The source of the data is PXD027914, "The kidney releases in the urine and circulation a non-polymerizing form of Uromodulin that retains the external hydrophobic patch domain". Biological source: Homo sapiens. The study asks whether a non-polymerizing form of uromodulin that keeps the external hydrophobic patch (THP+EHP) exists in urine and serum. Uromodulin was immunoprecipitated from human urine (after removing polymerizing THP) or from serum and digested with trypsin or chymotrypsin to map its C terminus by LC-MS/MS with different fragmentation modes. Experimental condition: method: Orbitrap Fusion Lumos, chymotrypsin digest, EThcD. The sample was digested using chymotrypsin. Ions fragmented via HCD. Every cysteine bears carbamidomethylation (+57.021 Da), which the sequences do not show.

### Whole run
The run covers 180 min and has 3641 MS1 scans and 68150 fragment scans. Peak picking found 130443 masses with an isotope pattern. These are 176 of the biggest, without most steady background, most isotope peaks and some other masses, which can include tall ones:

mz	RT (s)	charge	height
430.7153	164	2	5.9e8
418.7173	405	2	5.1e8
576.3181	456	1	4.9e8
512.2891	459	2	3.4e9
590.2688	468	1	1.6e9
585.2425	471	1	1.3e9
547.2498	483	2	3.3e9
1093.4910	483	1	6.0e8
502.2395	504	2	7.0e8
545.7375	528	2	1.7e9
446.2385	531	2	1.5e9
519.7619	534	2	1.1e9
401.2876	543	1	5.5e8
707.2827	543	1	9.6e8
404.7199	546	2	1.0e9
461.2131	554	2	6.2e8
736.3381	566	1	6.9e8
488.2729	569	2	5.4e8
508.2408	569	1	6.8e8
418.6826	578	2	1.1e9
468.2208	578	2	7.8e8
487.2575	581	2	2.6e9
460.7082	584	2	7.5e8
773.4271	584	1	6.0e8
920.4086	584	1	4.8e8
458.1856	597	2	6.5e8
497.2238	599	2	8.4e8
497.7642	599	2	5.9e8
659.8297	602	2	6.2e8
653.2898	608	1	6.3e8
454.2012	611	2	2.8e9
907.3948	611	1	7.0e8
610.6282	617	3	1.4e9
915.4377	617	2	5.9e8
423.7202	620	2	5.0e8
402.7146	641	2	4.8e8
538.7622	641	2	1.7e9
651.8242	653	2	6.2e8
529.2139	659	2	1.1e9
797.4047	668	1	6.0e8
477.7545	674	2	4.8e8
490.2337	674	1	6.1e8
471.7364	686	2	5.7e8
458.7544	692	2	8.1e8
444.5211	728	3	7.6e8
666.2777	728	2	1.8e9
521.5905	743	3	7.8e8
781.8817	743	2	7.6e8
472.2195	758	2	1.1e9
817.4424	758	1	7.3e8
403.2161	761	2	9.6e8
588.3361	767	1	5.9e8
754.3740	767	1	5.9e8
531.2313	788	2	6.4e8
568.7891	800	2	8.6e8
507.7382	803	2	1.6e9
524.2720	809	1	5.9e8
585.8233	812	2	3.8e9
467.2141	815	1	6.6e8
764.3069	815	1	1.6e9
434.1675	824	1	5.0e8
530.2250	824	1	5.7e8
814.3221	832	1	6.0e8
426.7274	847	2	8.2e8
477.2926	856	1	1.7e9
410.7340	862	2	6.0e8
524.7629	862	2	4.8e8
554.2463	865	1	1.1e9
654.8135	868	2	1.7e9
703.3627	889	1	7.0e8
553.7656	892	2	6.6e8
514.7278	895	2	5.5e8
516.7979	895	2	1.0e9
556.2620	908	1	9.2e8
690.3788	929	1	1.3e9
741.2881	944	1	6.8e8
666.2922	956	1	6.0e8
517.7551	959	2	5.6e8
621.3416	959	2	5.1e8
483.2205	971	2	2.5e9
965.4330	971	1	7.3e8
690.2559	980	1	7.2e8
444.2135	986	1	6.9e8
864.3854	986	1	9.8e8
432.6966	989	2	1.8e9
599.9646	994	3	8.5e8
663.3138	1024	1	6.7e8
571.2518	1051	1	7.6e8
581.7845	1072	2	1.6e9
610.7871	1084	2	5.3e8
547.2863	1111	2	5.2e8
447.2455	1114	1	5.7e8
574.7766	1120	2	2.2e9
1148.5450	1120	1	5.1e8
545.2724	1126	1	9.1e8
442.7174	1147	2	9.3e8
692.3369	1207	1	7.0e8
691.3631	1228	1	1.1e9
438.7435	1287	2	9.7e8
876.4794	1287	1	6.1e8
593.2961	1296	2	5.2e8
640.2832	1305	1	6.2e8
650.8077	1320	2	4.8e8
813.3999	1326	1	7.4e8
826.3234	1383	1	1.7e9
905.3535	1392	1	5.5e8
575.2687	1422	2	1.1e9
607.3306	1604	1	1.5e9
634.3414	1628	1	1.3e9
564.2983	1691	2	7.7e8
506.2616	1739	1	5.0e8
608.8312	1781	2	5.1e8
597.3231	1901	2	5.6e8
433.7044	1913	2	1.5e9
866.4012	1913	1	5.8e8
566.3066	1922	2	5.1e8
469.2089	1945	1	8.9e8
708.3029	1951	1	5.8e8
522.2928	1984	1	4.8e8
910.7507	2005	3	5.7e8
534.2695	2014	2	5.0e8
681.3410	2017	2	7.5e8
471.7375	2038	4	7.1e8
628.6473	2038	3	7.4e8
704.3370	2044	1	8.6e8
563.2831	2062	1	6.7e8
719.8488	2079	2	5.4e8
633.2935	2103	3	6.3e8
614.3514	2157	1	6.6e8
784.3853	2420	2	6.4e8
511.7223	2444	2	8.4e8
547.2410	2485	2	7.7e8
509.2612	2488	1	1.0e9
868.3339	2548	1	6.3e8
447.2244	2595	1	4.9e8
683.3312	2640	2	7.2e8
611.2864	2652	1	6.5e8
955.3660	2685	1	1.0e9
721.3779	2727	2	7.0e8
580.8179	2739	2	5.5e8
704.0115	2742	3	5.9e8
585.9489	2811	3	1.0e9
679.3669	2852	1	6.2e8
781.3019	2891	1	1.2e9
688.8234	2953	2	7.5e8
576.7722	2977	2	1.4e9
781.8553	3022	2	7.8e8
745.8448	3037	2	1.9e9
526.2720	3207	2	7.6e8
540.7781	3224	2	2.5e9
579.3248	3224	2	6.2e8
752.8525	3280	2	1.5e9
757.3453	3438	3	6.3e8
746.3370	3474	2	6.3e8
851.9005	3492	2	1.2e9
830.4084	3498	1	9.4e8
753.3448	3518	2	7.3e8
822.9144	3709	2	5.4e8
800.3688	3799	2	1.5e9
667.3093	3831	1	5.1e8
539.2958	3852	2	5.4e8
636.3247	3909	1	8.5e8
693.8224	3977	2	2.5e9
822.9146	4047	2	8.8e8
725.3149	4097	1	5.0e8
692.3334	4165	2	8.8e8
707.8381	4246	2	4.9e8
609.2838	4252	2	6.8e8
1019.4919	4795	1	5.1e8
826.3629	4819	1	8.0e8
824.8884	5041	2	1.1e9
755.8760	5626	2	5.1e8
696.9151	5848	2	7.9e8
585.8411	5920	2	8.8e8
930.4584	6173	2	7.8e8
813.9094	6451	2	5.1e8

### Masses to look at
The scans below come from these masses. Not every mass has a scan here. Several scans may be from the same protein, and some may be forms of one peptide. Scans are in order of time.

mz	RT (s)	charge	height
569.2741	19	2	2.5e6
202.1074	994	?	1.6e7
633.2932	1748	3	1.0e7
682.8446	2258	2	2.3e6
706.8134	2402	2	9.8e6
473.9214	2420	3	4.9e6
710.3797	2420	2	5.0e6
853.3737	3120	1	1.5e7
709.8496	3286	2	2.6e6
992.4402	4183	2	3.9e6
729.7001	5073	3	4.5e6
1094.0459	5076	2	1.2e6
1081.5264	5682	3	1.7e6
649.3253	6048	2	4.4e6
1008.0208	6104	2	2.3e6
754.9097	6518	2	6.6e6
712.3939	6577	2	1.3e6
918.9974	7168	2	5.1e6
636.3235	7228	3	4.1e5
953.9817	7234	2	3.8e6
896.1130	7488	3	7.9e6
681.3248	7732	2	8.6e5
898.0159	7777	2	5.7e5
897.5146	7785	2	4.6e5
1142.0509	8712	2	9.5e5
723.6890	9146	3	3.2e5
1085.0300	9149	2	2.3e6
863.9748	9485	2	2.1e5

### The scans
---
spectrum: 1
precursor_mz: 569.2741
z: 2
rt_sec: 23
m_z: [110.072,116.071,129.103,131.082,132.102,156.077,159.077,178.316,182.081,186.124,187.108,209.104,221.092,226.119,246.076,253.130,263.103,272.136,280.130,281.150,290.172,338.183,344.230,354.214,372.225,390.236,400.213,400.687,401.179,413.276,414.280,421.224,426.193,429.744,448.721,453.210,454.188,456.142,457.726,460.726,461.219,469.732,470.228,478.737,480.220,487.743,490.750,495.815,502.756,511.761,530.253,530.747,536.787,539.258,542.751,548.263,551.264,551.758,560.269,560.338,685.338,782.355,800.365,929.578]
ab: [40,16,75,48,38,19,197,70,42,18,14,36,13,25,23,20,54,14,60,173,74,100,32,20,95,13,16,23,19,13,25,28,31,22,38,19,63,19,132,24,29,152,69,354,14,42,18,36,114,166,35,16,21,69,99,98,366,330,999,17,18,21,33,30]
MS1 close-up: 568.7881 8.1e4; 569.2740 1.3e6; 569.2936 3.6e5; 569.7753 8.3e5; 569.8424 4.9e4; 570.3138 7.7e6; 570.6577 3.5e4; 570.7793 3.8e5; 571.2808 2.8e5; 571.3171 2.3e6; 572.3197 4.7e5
Fragment assignments:
182.081 → y1
338.183 → y2
453.210 → y3
511.761 → y7++
272.136 → b2
401.179 → b3
685.338 → b5
800.365 → b6
400.687 → b6++
478.737 → b7++
502.756 → y7-H2O++
782.355 → b6-H2O
469.732 → b7-H2O++
470.228 → b7-NH3++
560.269 → precursor-H2O++
Candidate peptides:
  DREQRDRY 0.90
Protein: Protocadherin-16 (DCHS1, Q96JQ0)

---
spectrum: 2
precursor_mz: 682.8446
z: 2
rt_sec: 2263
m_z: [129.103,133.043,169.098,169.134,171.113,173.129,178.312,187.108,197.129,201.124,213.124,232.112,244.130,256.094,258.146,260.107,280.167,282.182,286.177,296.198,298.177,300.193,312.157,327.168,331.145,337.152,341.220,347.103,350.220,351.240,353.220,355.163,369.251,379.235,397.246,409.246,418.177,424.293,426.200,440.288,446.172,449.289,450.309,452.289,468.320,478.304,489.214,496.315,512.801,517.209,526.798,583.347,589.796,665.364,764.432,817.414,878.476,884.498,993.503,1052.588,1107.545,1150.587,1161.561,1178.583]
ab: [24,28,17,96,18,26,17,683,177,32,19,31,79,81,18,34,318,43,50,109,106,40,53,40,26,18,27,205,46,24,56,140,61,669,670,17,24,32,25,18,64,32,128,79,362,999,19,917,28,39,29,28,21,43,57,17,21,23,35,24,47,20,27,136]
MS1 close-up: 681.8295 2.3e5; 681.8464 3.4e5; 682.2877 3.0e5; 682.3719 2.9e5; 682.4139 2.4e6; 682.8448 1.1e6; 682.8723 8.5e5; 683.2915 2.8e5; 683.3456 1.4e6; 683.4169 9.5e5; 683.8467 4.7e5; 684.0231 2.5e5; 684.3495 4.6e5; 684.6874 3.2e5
Fragment assignments:
187.108 → y2
258.146 → y3
350.220 → b3
449.289 → b4
665.364 → b6
764.432 → b7
878.476 → b8
993.503 → b9
1107.545 → b10
1178.583 → b11
589.796 → b11++
169.098 → y2-H2O
355.163 → y4-NH3
1161.561 → b11-NH3
1150.587 → a11
Candidate peptides:
  VLHVTDVNDNAPA 0.99
Protein: Protocadherin-16 (DCHS1, Q96JQ0)

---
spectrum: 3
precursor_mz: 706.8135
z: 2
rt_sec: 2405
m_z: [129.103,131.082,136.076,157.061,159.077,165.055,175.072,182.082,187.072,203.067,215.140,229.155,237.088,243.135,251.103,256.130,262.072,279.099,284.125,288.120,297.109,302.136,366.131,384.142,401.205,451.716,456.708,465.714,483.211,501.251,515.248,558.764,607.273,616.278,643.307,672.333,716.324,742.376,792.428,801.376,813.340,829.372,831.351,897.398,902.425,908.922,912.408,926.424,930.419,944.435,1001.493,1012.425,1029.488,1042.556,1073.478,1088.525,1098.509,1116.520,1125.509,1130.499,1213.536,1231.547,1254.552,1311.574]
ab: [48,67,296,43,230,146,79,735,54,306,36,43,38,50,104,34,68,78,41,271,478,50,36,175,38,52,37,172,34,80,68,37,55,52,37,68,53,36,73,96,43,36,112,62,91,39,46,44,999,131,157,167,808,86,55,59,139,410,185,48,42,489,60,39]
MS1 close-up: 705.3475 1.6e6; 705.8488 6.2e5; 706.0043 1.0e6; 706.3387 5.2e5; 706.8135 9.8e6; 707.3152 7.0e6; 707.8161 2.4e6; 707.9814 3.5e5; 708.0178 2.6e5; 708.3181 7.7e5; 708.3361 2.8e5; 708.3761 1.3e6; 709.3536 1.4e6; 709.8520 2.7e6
Fragment assignments:
182.082 → y1
297.109 → y2
187.072 → b2
1116.520 → b11
1231.547 → b12
279.099 → y2-H2O
1213.536 → b12-H2O
159.077 → a2
1088.525 → a11
136.076 → Y immonium
Candidate peptides:
  EGQNTVAVSETDY 0.40
  TDADDGINSQLTY 0.10
More than one peptide fits the precursor and some of the fragments.
Protein: Epididymal-specific lipocalin-9 (LCN9, Q8WX39), if the peptide is right

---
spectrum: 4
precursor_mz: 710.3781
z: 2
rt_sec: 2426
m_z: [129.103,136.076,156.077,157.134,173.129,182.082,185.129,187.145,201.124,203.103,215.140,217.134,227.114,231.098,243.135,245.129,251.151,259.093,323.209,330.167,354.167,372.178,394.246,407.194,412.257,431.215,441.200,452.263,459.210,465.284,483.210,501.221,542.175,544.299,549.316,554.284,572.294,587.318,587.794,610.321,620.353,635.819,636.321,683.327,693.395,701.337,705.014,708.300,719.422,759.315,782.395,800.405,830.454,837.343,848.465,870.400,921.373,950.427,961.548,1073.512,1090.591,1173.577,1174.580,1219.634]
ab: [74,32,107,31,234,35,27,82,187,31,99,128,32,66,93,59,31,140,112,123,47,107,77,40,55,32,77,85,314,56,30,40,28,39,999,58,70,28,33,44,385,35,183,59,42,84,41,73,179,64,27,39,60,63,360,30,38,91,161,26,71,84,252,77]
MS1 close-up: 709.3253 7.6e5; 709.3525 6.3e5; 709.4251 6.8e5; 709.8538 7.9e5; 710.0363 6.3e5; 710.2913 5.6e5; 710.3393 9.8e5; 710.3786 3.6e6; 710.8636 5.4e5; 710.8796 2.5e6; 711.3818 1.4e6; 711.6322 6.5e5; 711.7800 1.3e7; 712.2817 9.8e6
Fragment assignments:
156.077 → y1
227.114 → y2
452.263 → y4
549.316 → y5
620.353 → y6
719.422 → y7
848.465 → y8
961.548 → y9
1090.591 → y10
1219.634 → y11
610.321 → y11++
201.124 → b2
330.167 → b3
459.210 → b4
572.294 → b5
701.337 → b6
800.405 → b7
830.454 → y8-H2O
441.200 → b4-H2O
554.284 → b5-H2O
683.327 → b6-H2O
782.395 → b7-H2O
173.129 → a2
431.215 → a4
544.299 → a5
215.140 → internal IE-CO
231.098 → internal EE-CO
243.135 → internal IE
259.093 → internal EE
323.209 → internal PPK
354.167 → internal IEE-H2O
372.178 → internal IEE
394.246 → internal APPK
501.221 → internal EEIE
Candidate peptides:
  SIEEIEVAPPKAH 0.99
Protein: Alcohol dehydrogenase class-3 (ADH5, P11766)

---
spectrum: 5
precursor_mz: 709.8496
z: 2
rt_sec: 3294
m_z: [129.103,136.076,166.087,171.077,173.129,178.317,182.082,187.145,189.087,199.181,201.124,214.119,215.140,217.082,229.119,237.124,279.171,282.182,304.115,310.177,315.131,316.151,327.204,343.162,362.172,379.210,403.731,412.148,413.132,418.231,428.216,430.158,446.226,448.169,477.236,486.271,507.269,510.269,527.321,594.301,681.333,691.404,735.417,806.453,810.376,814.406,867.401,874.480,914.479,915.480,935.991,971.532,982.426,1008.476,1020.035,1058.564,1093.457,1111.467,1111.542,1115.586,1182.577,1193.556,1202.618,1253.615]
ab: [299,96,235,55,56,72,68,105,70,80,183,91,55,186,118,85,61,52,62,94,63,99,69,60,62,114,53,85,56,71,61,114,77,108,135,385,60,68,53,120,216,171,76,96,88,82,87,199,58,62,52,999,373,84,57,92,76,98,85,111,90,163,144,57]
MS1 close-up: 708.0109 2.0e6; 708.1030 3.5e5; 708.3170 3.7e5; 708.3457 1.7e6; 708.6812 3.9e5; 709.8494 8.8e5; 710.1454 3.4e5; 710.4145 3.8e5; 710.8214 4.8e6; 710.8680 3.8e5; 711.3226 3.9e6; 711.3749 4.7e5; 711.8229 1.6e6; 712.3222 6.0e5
Fragment assignments:
166.087 → y1
237.124 → y2
874.480 → y8
971.532 → y9
486.271 → y9++
1058.564 → y10
1115.586 → y11
1202.618 → y12
217.082 → b2
304.115 → b3
448.169 → b5
1111.542 → b11
1182.577 → b12
1253.615 → b13
430.158 → b5-H2O
189.087 → a2
343.162 → internal AEAA
Candidate peptides:
  TDSGSPPLRAEAAF 0.99
Protein: Protocadherin-16 (DCHS1, Q96JQ0)

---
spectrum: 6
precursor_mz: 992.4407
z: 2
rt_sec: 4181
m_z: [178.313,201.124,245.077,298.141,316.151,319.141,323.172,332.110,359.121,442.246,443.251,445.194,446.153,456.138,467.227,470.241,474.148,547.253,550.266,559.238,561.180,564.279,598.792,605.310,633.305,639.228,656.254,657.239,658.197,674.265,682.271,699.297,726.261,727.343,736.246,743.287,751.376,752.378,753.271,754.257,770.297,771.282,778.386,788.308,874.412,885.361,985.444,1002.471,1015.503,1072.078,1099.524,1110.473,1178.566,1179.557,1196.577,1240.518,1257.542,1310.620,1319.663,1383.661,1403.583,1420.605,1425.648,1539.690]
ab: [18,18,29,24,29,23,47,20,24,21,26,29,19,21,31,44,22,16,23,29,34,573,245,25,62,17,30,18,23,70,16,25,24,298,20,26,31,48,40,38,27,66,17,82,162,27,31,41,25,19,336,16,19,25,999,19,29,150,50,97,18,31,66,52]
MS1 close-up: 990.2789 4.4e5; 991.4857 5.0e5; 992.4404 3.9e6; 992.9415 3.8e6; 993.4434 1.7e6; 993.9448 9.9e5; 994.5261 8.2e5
Fragment assignments:
467.227 → y3
564.279 → y4
727.343 → y5
874.412 → y6
1002.471 → y7
1099.524 → y8
550.266 → y8++
1196.577 → y9
598.792 → y9++
1310.620 → y10
1425.648 → y11
1539.690 → y12
201.124 → b2
316.151 → b3
445.194 → b4
559.238 → b5
674.265 → b6
788.308 → b7
885.361 → b8
1110.473 → b10
1257.542 → b11
1420.605 → b12
547.253 → y4-NH3
985.444 → y7-NH3
1178.566 → y9-H2O
1179.557 → y9-NH3
298.141 → b3-H2O
656.254 → b6-H2O
657.239 → b6-NH3
770.297 → b7-H2O
771.282 → b7-NH3
1240.518 → b11-NH3
1403.583 → b12-NH3
245.077 → internal DE
323.172 → internal PPQ
332.110 → internal SDE
359.121 → internal DEN
446.153 → internal SDEN
470.241 → internal PPQF
474.148 → internal DEND
633.305 → internal PPQFY
Candidate peptides:
  LSDENDNPPQFYPREY 0.99
Protein: Protocadherin-16 (DCHS1, Q96JQ0)

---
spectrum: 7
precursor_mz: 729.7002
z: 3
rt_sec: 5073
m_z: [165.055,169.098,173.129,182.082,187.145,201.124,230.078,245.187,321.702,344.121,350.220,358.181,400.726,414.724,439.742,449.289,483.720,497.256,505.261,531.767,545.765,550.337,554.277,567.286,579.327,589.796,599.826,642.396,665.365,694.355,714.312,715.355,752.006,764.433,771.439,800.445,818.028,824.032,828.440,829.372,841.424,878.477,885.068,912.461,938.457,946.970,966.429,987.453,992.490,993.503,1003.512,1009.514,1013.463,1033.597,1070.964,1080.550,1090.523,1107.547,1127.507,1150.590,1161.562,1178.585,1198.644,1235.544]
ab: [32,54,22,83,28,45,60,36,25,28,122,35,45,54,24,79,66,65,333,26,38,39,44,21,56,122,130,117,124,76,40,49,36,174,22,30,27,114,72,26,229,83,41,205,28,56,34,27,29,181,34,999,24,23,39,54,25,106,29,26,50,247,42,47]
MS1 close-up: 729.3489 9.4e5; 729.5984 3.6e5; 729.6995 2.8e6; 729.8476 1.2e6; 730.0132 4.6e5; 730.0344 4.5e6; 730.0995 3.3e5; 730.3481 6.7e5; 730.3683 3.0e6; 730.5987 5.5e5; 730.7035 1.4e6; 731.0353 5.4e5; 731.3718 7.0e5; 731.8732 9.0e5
Compared with scan 2, this peptide measures about 822.40 Da heavier. Recurring here: scan 2's b4, b6, b7, b8, b9, b10, b11 and b11++. Shifted by that mass: that scan's y2 to 1009.514 (y8 here), y3 to 1080.550 (y9 here).
Fragment assignments:
182.082 → y1
579.327 → y4
694.355 → y5
841.424 → y6
912.461 → y7
1009.514 → y8
505.261 → y8++
1080.550 → y9
350.220 → b3
449.289 → b4
550.337 → b5
665.365 → b6
764.433 → b7
878.477 → b8
439.742 → b8++
993.503 → b9
497.256 → b9++
1107.547 → b10
554.277 → b10++
1178.585 → b11
589.796 → b11++
946.970 → b17++
1003.512 → b18++
992.490 → y8-NH3
1090.523 → b10-NH3
545.765 → b10-NH3++
1161.562 → b11-NH3
938.457 → b17-NH3++
1150.590 → a11
169.098 → internal AP
173.129 → internal VT-CO
201.124 → internal VT
230.078 → internal ND
344.121 → internal NDN
715.355 → internal PAFDRQ
Candidate peptides:
  VLHVTDVNDNAPAFDRQLY 0.99
Protein: Protocadherin-16 (DCHS1, Q96JQ0)

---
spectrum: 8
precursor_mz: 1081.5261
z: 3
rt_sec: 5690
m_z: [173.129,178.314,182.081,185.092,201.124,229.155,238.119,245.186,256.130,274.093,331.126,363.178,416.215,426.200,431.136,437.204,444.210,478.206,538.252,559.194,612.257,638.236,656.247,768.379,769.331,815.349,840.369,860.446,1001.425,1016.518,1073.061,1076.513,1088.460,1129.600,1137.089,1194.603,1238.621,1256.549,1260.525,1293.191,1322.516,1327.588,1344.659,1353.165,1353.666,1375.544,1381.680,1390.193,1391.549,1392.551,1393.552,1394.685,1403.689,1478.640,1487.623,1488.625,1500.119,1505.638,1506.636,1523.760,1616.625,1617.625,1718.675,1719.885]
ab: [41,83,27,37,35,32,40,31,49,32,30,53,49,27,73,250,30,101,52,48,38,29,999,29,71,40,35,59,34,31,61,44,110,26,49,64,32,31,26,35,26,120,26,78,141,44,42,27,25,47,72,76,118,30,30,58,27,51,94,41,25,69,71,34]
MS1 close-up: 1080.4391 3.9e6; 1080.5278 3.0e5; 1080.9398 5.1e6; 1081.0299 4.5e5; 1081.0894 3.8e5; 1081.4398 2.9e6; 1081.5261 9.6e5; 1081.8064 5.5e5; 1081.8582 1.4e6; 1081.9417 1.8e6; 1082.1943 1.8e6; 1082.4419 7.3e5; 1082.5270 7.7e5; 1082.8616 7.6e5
Fragment assignments:
182.081 → y1
437.204 → y4
538.252 → y5
201.124 → b2
1129.600 → b11
1523.760 → b15
1719.885 → b17
860.446 → b17++
1016.518 → b20++
1073.061 → b21++
1137.089 → b22++
1194.603 → b23++
1353.165 → b26++
1403.689 → b27++
1344.659 → b26-NH3++
1394.685 → b27-H2O++
173.129 → a2
238.119 → internal PSA-H2O
256.130 → internal PSA
331.126 → internal QN[+0.9840]S
363.178 → internal AGHP
444.210 → internal IQN[+0.9840]S
1353.666 → b26++ M+1
Candidate peptides:
  TVGFPGVRVTDEAGHPVPSQIQN[+0.9840]STETPSAY 0.85
Protein: Epididymis-specific alpha-mannosidase (MAN2B2, Q9Y2E5)

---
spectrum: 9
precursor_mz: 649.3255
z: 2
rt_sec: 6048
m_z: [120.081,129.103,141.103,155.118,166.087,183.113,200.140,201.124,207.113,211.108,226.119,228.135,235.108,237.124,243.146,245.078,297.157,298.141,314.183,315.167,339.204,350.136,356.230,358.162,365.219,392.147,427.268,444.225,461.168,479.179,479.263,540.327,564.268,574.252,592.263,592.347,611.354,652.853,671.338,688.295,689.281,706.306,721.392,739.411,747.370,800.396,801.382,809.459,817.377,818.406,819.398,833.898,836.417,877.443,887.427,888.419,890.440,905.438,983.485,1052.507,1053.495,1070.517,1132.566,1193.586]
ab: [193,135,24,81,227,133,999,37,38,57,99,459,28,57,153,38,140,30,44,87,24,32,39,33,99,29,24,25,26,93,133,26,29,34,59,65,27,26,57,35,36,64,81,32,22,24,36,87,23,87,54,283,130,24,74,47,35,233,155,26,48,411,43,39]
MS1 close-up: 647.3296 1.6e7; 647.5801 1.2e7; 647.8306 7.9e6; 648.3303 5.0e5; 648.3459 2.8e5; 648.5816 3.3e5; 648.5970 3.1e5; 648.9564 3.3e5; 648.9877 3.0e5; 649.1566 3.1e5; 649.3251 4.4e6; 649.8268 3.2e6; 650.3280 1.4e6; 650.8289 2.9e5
Fragment assignments:
166.087 → y1
237.124 → y2
365.219 → y3
479.263 → y4
592.347 → y5
721.392 → y6
836.417 → y7
983.485 → y8
1070.517 → y9
228.135 → b2
315.167 → b3
706.306 → b6
819.398 → b7
1132.566 → b10
818.406 → y7-H2O
1052.507 → y9-H2O
1053.495 → y9-NH3
211.108 → b2-NH3
297.157 → b3-H2O
298.141 → b3-NH3
444.225 → b4-H2O
688.295 → b6-H2O
689.281 → b6-NH3
801.382 → b7-H2O
200.140 → a2
183.113 → internal LS-H2O
201.124 → internal LS
207.113 → internal SF-CO
235.108 → internal SF
243.146 → internal NK
245.078 → internal DE
314.183 → internal NKA
350.136 → internal SFD
356.230 → internal INK
358.162 → internal DEI
392.147 → internal FDE
427.268 → internal INKA
479.179 → internal SFDE
120.081 → F immonium
Candidate peptides:
  NLSFDEINKAF 0.99
Protein: Alcohol dehydrogenase class-3 (ADH5, P11766)

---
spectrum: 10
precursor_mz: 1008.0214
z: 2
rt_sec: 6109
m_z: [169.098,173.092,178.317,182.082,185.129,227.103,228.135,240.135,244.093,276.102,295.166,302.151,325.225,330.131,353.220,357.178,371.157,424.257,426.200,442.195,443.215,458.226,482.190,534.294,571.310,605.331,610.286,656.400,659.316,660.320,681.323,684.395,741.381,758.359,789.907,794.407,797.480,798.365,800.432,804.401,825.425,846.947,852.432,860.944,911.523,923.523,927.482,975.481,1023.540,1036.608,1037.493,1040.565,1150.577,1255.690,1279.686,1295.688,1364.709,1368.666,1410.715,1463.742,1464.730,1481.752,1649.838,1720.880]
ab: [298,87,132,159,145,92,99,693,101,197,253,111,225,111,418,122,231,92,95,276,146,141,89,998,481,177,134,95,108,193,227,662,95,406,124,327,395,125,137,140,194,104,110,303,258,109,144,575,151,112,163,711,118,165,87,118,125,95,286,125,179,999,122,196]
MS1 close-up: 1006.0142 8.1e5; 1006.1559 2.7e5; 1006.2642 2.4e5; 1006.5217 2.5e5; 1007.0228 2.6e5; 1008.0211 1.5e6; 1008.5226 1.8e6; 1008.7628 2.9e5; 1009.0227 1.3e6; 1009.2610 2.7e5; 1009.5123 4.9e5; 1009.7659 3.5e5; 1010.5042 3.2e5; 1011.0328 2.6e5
Fragment assignments:
182.082 → y1
295.166 → y2
534.294 → y5
605.331 → y6
975.481 → y10
571.310 → b5
684.395 → b6
797.480 → b7
911.523 → b8
1040.565 → b9
1295.688 → b12
1410.715 → b13
1481.752 → b14
741.381 → b14++
789.907 → b15++
1649.838 → b16
825.425 → b16++
1720.880 → b17
860.944 → b17++
1023.540 → b9-NH3
1463.742 → b14-H2O
1464.730 → b14-NH3
852.432 → b17-NH3++
656.400 → a6
169.098 → internal AP
185.129 → internal AL
227.103 → internal EP
228.135 → internal LN
240.135 → internal APA
244.093 → internal NE
330.131 → internal DDV
353.220 → internal PAAL
357.178 → internal LNE
371.157 → internal PSAD
442.195 → internal PSADA
443.215 → internal DDVI
458.226 → internal KDDV
Candidate peptides:
  IKDDVILNEPSADAPAALY 0.99
Protein: Integral membrane protein 2B (ITM2B, Q9Y287)

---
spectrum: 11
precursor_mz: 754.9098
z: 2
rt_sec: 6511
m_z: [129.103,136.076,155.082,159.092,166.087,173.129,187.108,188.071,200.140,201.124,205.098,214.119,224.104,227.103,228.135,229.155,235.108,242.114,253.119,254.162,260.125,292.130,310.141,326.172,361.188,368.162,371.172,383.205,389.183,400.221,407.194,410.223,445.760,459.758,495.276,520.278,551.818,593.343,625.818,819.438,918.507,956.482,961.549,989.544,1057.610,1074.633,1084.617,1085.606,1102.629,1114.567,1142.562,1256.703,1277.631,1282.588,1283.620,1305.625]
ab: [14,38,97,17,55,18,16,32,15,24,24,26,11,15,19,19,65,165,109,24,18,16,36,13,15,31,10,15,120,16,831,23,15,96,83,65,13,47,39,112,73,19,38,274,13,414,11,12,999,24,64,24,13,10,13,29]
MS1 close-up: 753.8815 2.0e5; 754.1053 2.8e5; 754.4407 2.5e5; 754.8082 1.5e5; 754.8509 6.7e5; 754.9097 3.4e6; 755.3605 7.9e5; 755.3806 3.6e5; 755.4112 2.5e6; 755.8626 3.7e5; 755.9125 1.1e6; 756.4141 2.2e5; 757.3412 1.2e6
Fragment assignments:
166.087 → y1
253.119 → y2
310.141 → y3
407.194 → y4
520.278 → y5
254.162 → b2
383.205 → b3
593.343 → b5
819.438 → b7
410.223 → b7++
918.507 → b8
459.758 → b8++
989.544 → b9
495.276 → b9++
1102.629 → b10
551.818 → b10++
1256.703 → b12
235.108 → y2-H2O
292.130 → y3-H2O
389.183 → y4-H2O
1084.617 → b10-H2O
1085.606 → b10-NH3
961.549 → a9
1074.633 → a10
155.082 → internal PG
224.104 → internal PGS-H2O
227.103 → internal PE
242.114 → internal PGS
326.172 → internal PEV
Candidate peptides:
  RPEPLPEVALPGSF 0.98
Protein: Protocadherin-16 (DCHS1, Q96JQ0)

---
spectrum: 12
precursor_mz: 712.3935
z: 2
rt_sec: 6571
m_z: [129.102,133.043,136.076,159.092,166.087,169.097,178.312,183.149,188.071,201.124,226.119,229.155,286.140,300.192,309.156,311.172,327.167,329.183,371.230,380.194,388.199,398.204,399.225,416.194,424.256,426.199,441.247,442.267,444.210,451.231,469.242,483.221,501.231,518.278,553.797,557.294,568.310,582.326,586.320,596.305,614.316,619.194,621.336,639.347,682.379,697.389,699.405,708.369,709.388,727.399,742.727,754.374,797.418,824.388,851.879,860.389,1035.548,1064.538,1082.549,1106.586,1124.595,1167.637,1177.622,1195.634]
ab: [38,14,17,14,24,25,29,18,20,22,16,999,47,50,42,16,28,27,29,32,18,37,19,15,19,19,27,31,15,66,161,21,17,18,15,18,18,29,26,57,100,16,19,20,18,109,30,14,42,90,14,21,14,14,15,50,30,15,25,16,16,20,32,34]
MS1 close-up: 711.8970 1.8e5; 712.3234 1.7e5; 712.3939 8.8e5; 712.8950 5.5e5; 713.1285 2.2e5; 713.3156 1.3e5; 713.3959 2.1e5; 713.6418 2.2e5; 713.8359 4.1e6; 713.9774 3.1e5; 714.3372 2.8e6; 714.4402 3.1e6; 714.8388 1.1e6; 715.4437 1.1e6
Fragment assignments:
229.155 → y2
300.192 → y3
371.230 → y4
697.389 → y8
286.140 → b3
399.225 → b4
557.294 → b6
614.316 → b7
727.399 → b8
1124.595 → b13
1195.634 → b14
582.326 → y7-H2O
596.305 → b7-H2O
709.388 → b8-H2O
1035.548 → b12-H2O
1106.586 → b13-H2O
1177.622 → b14-H2O
586.320 → a7
699.405 → a8
1167.637 → a14
169.097 → internal PA
201.124 → internal IS
226.119 → internal PAG
327.167 → internal PAGT
329.183 → internal ISAG
398.204 → internal PAGTA
469.242 → internal PAGTAA
Candidate peptides:
  IGDISAGLPAGTAAPL 0.99
Protein: Protocadherin-16 (DCHS1, Q96JQ0)

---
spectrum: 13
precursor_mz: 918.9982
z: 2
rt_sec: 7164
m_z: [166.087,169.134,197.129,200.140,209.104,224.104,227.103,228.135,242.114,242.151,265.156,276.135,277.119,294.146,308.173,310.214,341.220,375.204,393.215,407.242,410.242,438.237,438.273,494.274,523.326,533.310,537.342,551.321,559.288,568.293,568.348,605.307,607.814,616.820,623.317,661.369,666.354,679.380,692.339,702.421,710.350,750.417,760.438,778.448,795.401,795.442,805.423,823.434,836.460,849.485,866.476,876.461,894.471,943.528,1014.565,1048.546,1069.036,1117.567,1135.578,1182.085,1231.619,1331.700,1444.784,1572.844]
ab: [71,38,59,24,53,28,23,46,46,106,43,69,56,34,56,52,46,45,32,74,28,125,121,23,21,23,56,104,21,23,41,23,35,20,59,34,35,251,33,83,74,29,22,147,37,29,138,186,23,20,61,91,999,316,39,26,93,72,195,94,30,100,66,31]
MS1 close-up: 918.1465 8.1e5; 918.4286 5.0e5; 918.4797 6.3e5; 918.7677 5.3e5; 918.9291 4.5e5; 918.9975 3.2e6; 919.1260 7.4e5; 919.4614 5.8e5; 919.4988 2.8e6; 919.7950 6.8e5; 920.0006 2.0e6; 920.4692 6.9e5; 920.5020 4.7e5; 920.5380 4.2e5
Fragment assignments:
166.087 → y1
265.156 → y2
393.215 → y3
702.421 → y6
943.528 → y9
1014.565 → y10
209.104 → b2
308.173 → b3
407.242 → b4
494.274 → b5
623.317 → b6
710.350 → b7
823.434 → b8
894.471 → b9
1048.546 → b11
1135.578 → b12
568.293 → b12++
616.820 → b13++
1331.700 → b14
666.354 → b14++
1444.784 → b15
1572.844 → b16
836.460 → b17++
375.204 → y3-H2O
605.307 → b6-H2O
692.339 → b7-H2O
805.423 → b8-H2O
876.461 → b9-H2O
1117.567 → b12-H2O
559.288 → b12-H2O++
607.814 → b13-H2O++
795.442 → a8
866.476 → a9
169.134 → internal PV-CO
197.129 → internal PV
200.140 → internal QV-CO
224.104 → internal PGS-H2O
228.135 → internal QV
242.114 → internal PGS
242.151 → internal LQ
310.214 → internal PVL
341.220 → internal VLQ
438.237 → internal PGSPV
438.273 → internal PVLQ
537.342 → internal PVLQV
551.321 → internal PGSPVL
Candidate peptides:
  HAVVSESLAPGSPVLQVF 0.99
Protein: Protocadherin-16 (DCHS1, Q96JQ0)

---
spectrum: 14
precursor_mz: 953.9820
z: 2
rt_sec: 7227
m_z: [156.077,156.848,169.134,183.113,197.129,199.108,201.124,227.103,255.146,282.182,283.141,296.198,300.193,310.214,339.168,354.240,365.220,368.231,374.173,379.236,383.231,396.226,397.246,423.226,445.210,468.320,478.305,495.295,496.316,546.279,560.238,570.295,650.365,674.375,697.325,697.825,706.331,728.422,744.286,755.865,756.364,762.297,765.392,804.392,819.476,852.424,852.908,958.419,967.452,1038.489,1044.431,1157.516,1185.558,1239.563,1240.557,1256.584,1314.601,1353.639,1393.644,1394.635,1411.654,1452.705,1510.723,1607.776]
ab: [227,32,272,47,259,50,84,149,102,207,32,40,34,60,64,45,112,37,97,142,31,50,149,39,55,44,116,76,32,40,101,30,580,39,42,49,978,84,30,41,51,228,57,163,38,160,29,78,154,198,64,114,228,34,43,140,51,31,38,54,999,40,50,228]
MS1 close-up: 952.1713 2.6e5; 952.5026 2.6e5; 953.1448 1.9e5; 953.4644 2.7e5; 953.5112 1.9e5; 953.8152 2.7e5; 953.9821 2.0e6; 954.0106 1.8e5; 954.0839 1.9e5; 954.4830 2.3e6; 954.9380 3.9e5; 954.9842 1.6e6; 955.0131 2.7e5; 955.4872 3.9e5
Fragment assignments:
156.077 → y1
255.146 → y2
368.231 → y3
650.365 → y6
765.392 → y7
852.424 → y8
967.452 → y9
1038.489 → y10
1185.558 → y11
1314.601 → y12
1411.654 → y13
706.331 → y13++
1510.723 → y14
755.865 → y14++
1607.776 → y15
804.392 → y15++
201.124 → b2
300.193 → b3
397.246 → b4
496.316 → b5
1393.644 → y13-H2O
1394.635 → y13-NH3
697.325 → y13-H2O++
183.113 → b2-H2O
282.182 → b3-H2O
379.236 → b4-H2O
478.305 → b5-H2O
468.320 → a5
169.134 → internal VP-CO
197.129 → internal VP
199.108 → internal PE-CO
227.103 → internal PE
283.141 → internal PAN
296.198 → internal VPV
374.173 → internal PEF
383.231 → internal SVPV
396.226 → internal PANI
423.226 → internal PVPE
445.210 → internal PEFA
495.295 → internal PANIV
560.238 → internal PEFAD
570.295 → internal PVPEF
697.825 → y13-H2O++ M+1
756.364 → y14++ M+1
Candidate peptides:
  ISVPVPEFADSDPANIVH 0.99
Protein: Integral membrane protein 2B (ITM2B, Q9Y287)

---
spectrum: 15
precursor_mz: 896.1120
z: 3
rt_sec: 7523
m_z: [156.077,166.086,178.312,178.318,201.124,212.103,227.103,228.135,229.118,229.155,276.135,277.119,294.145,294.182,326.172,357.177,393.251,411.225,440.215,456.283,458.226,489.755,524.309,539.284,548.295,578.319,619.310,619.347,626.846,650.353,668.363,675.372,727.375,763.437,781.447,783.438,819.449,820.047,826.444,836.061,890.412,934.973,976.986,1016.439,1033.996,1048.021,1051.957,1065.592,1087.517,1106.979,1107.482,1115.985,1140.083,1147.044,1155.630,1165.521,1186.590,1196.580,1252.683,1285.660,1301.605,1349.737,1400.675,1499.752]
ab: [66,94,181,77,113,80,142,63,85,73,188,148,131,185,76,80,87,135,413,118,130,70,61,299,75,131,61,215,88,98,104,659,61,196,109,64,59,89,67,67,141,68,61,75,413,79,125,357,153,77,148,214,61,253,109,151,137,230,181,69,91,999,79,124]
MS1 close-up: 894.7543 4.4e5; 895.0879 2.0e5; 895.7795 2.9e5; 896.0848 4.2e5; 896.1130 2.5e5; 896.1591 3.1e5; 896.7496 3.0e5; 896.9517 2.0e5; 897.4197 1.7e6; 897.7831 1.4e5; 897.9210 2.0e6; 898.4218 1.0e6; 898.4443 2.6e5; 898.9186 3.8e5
Fragment assignments: none made
Candidate peptides: not identified

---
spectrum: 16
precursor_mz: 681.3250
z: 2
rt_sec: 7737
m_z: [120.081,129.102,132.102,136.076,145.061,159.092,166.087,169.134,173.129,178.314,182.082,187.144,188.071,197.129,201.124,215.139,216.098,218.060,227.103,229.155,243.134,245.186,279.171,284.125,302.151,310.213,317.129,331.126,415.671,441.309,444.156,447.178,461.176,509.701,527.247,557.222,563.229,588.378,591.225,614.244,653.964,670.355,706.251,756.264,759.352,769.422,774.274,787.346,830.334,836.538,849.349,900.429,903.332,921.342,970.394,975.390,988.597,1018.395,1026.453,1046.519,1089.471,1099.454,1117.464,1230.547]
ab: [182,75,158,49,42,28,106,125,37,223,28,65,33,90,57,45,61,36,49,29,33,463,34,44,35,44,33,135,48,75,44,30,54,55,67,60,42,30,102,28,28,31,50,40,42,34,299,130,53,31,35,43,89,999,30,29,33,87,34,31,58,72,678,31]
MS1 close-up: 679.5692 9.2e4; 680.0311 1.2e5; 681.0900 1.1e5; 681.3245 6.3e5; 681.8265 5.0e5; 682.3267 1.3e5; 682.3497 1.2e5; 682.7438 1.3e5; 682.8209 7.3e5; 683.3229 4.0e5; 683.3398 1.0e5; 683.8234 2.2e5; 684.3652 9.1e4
Fragment assignments:
132.102 → y1
245.186 → y2
441.309 → y4
588.378 → y5
145.061 → b2
216.098 → b3
331.126 → b4
557.222 → b6
614.244 → b7
774.274 → b8
921.342 → b9
1018.395 → b10
1117.464 → b11
1230.547 → b12
756.264 → b8-H2O
903.332 → b9-H2O
1099.454 → b11-H2O
1089.471 → a11
169.134 → internal PV-CO
197.129 → internal PV
218.060 → internal GC
227.103 → internal PE
284.125 → internal ADP
310.213 → internal PVI
444.156 → internal PEGC
591.225 → internal PEGCF
120.081 → F immonium
Candidate peptides:
  SGADPEGCFPVIL 0.99
Protein: Alcohol dehydrogenase class-3 (ADH5, P11766)

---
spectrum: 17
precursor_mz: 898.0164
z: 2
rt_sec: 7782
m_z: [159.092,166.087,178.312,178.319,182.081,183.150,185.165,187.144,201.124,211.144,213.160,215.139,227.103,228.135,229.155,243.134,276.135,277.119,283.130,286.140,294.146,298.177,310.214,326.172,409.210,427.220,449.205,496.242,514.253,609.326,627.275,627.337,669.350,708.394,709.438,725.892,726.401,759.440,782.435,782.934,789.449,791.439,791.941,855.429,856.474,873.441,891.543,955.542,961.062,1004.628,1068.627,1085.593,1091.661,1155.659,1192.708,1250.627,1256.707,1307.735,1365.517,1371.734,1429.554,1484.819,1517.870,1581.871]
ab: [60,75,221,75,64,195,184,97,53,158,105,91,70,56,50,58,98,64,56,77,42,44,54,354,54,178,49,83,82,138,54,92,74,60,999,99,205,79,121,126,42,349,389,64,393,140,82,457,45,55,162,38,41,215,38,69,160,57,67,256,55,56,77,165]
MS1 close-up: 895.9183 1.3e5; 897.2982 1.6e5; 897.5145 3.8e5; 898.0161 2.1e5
Fragment assignments:
709.438 → y6
856.474 → y7
955.542 → y8
1068.627 → y9
1155.659 → y10
1256.707 → y11
1371.734 → y12
1484.819 → y13
1581.871 → y14
791.439 → y14++
213.160 → b2
310.214 → b3
726.401 → b7
1085.593 → b10
891.543 → y8-CH4SO
1004.628 → y9-CH4SO
1091.661 → y10-CH4SO
1192.708 → y11-CH4SO
1307.735 → y12-CH4SO
1517.870 → y14-CH4SO
759.440 → y14-CH4SO++
782.435 → y14-H2O++
708.394 → b7-H2O
185.165 → a2
183.150 → internal IP-CO
201.124 → internal SI
211.144 → internal IP
228.135 → internal NL
326.172 → internal PLN[+0.9840]
427.220 → internal PLN[+0.9840]T
514.253 → internal PLN[+0.9840]TS
627.337 → internal PLN[+0.9840]TSI
782.934 → y14-H2O++ M+1
791.941 → y14++ M+1
Candidate peptides:
  VIPLN[+0.9840]TSIVM[+15.9949]PPRNLL picked at isotope +1 0.90
Protein: Integral membrane protein 2B (ITM2B, Q9Y287)

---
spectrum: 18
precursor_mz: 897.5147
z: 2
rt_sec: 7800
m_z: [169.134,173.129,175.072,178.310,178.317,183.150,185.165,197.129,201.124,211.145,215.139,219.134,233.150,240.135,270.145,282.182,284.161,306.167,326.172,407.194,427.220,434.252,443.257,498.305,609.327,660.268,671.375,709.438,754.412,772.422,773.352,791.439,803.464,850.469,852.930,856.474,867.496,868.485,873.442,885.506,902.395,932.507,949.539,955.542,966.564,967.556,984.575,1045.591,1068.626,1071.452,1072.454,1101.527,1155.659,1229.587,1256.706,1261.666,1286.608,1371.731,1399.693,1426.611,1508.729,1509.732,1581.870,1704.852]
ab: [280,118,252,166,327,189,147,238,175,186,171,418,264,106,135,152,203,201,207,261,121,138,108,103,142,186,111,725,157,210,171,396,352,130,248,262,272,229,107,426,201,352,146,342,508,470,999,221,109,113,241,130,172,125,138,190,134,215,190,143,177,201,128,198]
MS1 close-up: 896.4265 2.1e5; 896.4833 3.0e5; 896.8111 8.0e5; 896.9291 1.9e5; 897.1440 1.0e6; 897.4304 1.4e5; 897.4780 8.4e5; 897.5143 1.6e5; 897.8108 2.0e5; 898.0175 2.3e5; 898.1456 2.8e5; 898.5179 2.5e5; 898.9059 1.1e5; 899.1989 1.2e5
Fragment assignments:
709.438 → y6
856.474 → y7
955.542 → y8
1068.626 → y9
1155.659 → y10
1256.706 → y11
1371.731 → y12
1581.870 → y14
791.439 → y14++
498.305 → y4-NH3
185.165 → a2
326.172 → internal PLN[+0.9840]
427.220 → internal PLN[+0.9840]T
Candidate peptides:
  VIPLN[+0.9840]TSIVM[+15.9949]PPRNLL 0.99
Protein: Integral membrane protein 2B (ITM2B, Q9Y287)

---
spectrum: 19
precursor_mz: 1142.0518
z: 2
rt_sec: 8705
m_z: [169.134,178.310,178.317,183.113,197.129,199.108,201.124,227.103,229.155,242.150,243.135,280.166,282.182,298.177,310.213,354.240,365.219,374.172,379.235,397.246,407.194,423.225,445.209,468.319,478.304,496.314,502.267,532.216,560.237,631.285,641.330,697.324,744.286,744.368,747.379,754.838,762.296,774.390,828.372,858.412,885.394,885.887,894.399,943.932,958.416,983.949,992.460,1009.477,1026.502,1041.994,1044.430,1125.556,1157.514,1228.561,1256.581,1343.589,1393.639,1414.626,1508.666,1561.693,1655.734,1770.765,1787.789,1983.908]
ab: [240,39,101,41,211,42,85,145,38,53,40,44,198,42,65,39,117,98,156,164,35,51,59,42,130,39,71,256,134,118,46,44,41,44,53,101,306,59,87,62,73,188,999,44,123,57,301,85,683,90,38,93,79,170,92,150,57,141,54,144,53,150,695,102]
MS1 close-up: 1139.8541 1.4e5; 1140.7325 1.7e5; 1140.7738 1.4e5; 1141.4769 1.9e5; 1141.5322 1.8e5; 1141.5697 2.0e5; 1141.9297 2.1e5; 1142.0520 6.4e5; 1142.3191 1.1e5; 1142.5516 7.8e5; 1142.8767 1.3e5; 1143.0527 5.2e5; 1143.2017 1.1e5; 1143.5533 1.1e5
Against scan 14, this peptide measures about 376.14 Da heavier. Shared peaks include scan 14's b2, b4 and b5. Shifted by that mass: that scan's y1 to 532.216 (y4 here), y2 to 631.285 (y5 here), y3 to 744.368 (y6 here), y6 to 1026.502 (y9 here), y8 to 1228.561 (y11 here).
Fragment assignments:
532.216 → y4
631.285 → y5
744.368 → y6
858.412 → y7
1026.502 → y9
1228.561 → y11
1343.589 → y12
1414.626 → y13
1561.693 → y14
1787.789 → y16
894.399 → y16++
943.932 → y17++
1983.908 → y18
992.460 → y18++
1041.994 → y19++
201.124 → b2
397.246 → b4
496.314 → b5
1009.477 → y9-NH3
1770.765 → y16-NH3
885.394 → y16-H2O++
885.887 → y16-NH3++
983.949 → y18-NH3++
183.113 → b2-H2O
282.182 → b3-H2O
379.235 → b4-H2O
478.304 → b5-H2O
468.319 → a5
169.134 → internal VP-CO
197.129 → internal VP
199.108 → internal PE-CO
227.103 → internal PE
374.172 → internal PEF
423.225 → internal PVPE
445.209 → internal PEFA
560.237 → internal PEFAD
641.330 → internal PVPEFA
Candidate peptides:
  ISVPVPEFADSDPANIVHDFN 0.99
Protein: Integral membrane protein 2B (ITM2B, Q9Y287)

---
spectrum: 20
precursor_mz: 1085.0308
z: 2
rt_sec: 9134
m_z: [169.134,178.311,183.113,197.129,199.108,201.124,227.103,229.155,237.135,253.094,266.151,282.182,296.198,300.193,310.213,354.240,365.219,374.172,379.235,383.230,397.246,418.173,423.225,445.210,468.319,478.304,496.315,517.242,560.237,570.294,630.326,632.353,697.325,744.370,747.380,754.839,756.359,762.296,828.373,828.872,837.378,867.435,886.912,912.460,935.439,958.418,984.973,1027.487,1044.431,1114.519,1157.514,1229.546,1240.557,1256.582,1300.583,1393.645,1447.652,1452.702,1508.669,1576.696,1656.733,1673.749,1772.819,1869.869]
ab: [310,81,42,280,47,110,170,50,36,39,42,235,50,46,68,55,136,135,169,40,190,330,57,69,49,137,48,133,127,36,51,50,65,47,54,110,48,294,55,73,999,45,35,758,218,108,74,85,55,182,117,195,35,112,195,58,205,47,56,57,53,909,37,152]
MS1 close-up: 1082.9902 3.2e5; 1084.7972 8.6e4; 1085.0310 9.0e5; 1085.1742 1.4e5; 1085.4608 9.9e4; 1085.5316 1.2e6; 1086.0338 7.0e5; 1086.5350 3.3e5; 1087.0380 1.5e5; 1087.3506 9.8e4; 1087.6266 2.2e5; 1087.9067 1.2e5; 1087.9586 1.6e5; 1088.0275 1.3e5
Relative to scan 19, this peptide measures about 114.04 Da lighter. Recurring here: scan 19's b2, b4 and b5. Moved by the same mass: scan 19's y4 to 418.173 (y3 here), y5 to 517.242 (y4 here), y6 to 630.326 (y5 here), y7 to 744.370 (y6 here), y9 to 912.460 (y8 here).
Fragment assignments:
418.173 → y3
517.242 → y4
630.326 → y5
744.370 → y6
912.460 → y8
1027.487 → y9
1114.519 → y10
1229.546 → y11
1300.583 → y12
1447.652 → y13
1576.696 → y14
1673.749 → y15
837.378 → y15++
1772.819 → y16
886.912 → y16++
1869.869 → y17
935.439 → y17++
984.973 → y18++
201.124 → b2
300.193 → b3
397.246 → b4
496.315 → b5
1656.733 → y15-NH3
828.373 → y15-H2O++
828.872 → y15-NH3++
183.113 → b2-H2O
282.182 → b3-H2O
379.235 → b4-H2O
478.304 → b5-H2O
468.319 → a5
169.134 → internal VP-CO
197.129 → internal VP
199.108 → internal PE-CO
227.103 → internal PE
237.135 → internal VH
253.094 → internal HD
296.198 → internal VPV
374.172 → internal PEF
383.230 → internal SVPV
423.225 → internal PVPE
445.210 → internal PEFA
560.237 → internal PEFAD
570.294 → internal PVPEF
632.353 → internal PANIVH
Candidate peptides:
  ISVPVPEFADSDPANIVHDF 0.99
Protein: Integral membrane protein 2B (ITM2B, Q9Y287)

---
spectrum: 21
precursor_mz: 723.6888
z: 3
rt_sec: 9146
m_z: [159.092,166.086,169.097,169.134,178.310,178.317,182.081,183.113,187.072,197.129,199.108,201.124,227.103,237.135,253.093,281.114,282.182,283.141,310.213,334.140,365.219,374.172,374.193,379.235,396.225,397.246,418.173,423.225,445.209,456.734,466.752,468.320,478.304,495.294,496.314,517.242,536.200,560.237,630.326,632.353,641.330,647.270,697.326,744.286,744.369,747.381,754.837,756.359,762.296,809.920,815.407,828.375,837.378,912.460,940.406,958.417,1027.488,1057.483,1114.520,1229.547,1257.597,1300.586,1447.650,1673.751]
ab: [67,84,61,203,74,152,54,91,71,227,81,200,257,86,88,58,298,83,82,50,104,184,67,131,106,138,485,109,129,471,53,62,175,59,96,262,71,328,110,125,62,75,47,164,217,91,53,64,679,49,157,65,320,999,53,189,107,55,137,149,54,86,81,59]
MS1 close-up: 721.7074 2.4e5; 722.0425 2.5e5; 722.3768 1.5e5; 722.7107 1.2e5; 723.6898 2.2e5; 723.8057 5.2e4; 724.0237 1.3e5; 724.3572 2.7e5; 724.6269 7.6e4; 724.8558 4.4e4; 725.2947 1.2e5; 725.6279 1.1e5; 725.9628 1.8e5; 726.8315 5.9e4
The same neutral mass as scan 20, in a different charge state and at about the same time. Shared peaks include that scan's y8, y9, y10, y11, y12, y13, y15 and y15++.
Fragment assignments:
166.086 → y1
281.114 → y2
418.173 → y3
517.242 → y4
630.326 → y5
744.369 → y6
815.407 → y7
912.460 → y8
456.734 → y8++
1027.488 → y9
1114.520 → y10
1229.547 → y11
1300.586 → y12
1447.650 → y13
1673.751 → y15
837.378 → y15++
201.124 → b2
397.246 → b4
496.314 → b5
1257.597 → b12
828.375 → y15-H2O++
183.113 → b2-H2O
282.182 → b3-H2O
379.235 → b4-H2O
478.304 → b5-H2O
468.320 → a5
169.097 → internal PA
169.134 → internal VP-CO
187.072 → internal AD
197.129 → internal VP
199.108 → internal PE-CO
227.103 → internal PE
237.135 → internal VH
253.093 → internal HD
283.141 → internal PAN
334.140 → internal FAD
374.172 → internal PEF
396.225 → internal PANI
423.225 → internal PVPE
445.209 → internal PEFA
495.294 → internal PANIV
560.237 → internal PEFAD
632.353 → internal PANIVH
641.330 → internal PVPEFA
647.270 → internal PEFADS
Candidate peptides:
  ISVPVPEFADSDPANIVHDF 0.99
Protein: Integral membrane protein 2B (ITM2B, Q9Y287)

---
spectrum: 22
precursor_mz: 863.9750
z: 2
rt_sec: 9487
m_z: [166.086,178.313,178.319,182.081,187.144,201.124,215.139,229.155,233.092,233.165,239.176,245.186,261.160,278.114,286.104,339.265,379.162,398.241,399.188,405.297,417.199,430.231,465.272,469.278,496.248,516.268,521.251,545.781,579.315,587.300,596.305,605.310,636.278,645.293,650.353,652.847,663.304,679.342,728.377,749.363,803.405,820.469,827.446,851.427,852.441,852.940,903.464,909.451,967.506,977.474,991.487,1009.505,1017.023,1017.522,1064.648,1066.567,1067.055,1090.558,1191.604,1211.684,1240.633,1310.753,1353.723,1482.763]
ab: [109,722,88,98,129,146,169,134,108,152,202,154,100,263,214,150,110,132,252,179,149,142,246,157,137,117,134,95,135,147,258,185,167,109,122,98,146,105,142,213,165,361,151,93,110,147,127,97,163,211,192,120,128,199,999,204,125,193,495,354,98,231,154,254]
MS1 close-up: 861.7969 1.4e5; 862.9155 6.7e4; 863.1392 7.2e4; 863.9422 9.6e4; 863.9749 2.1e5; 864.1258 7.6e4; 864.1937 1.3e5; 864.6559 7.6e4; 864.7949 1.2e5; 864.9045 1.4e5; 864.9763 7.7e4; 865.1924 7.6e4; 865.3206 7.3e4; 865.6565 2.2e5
Fragment assignments:
245.186 → y2
1064.648 → y9
1211.684 → y10
1310.753 → y11
417.199 → b4
516.268 → b5
663.304 → b6
1240.633 → b11
1353.723 → b12
1482.763 → b13
286.104 → b3-H2O
399.188 → b4-H2O
645.293 → b6-H2O
Candidate peptides:
  N[+0.9840]TSIVM[+15.9949]PPRNLLELL 0.90
Protein: Integral membrane protein 2B (ITM2B, Q9Y287)

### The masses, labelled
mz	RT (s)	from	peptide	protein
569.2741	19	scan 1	DREQRDRY	DCHS1
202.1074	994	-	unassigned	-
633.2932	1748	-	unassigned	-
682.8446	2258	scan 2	VLHVTDVNDNAPA	DCHS1
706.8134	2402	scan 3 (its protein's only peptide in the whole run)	EGQNTVAVSETDY (only a guess)	LCN9, if the peptide is right (rests on one peptide)
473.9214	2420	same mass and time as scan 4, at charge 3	SIEEIEVAPPKAH	ADH5
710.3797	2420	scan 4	SIEEIEVAPPKAH	ADH5
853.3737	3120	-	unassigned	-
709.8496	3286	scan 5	TDSGSPPLRAEAAF	DCHS1
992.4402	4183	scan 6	LSDENDNPPQFYPREY	DCHS1
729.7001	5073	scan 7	VLHVTDVNDNAPAFDRQLY	DCHS1
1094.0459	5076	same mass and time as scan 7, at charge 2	VLHVTDVNDNAPAFDRQLY	DCHS1
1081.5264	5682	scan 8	TVGFPGVRVTDEAGHPVPSQIQN[+0.9840]STETPSAY	MAN2B2
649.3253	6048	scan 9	NLSFDEINKAF	ADH5
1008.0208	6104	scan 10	IKDDVILNEPSADAPAALY	ITM2B
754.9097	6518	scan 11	RPEPLPEVALPGSF	DCHS1
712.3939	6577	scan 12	IGDISAGLPAGTAAPL	DCHS1
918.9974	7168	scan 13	HAVVSESLAPGSPVLQVF	DCHS1
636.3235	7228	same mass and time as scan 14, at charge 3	ISVPVPEFADSDPANIVH	ITM2B
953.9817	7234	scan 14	ISVPVPEFADSDPANIVH	ITM2B
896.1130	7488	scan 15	unassigned	-
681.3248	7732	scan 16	SGADPEGCFPVIL	ADH5
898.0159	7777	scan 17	VIPLN[+0.9840]TSIVM[+15.9949]PPRNLL picked at isotope +1	ITM2B
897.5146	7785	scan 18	VIPLN[+0.9840]TSIVM[+15.9949]PPRNLL	ITM2B
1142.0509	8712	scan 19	ISVPVPEFADSDPANIVHDFN	ITM2B
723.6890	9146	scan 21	ISVPVPEFADSDPANIVHDF	ITM2B
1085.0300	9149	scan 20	ISVPVPEFADSDPANIVHDF	ITM2B
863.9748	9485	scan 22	N[+0.9840]TSIVM[+15.9949]PPRNLLELL	ITM2B

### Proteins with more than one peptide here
- Scans 1, 2, 5, 6, 7, 11, 12 and 13: 8 peptides of Protocadherin-16 (DCHS1, Q96JQ0). These scans cover residues 61-76, 108-115, 261-278, 445-491 and 675-690 of its 3298 residues.
- Scans 4, 9 and 16: 3 peptides of Alcohol dehydrogenase class-3 (ADH5, P11766). These scans cover residues 21-33, 53-65 and 349-359 of its 374 residues.
- Scans 10, 14, 17, 18, 19, 20, 21 and 22: 6 peptides of Integral membrane protein 2B (ITM2B, Q9Y287). These scans cover residues 94-112, 130-150 and 166-184 of its 266 residues.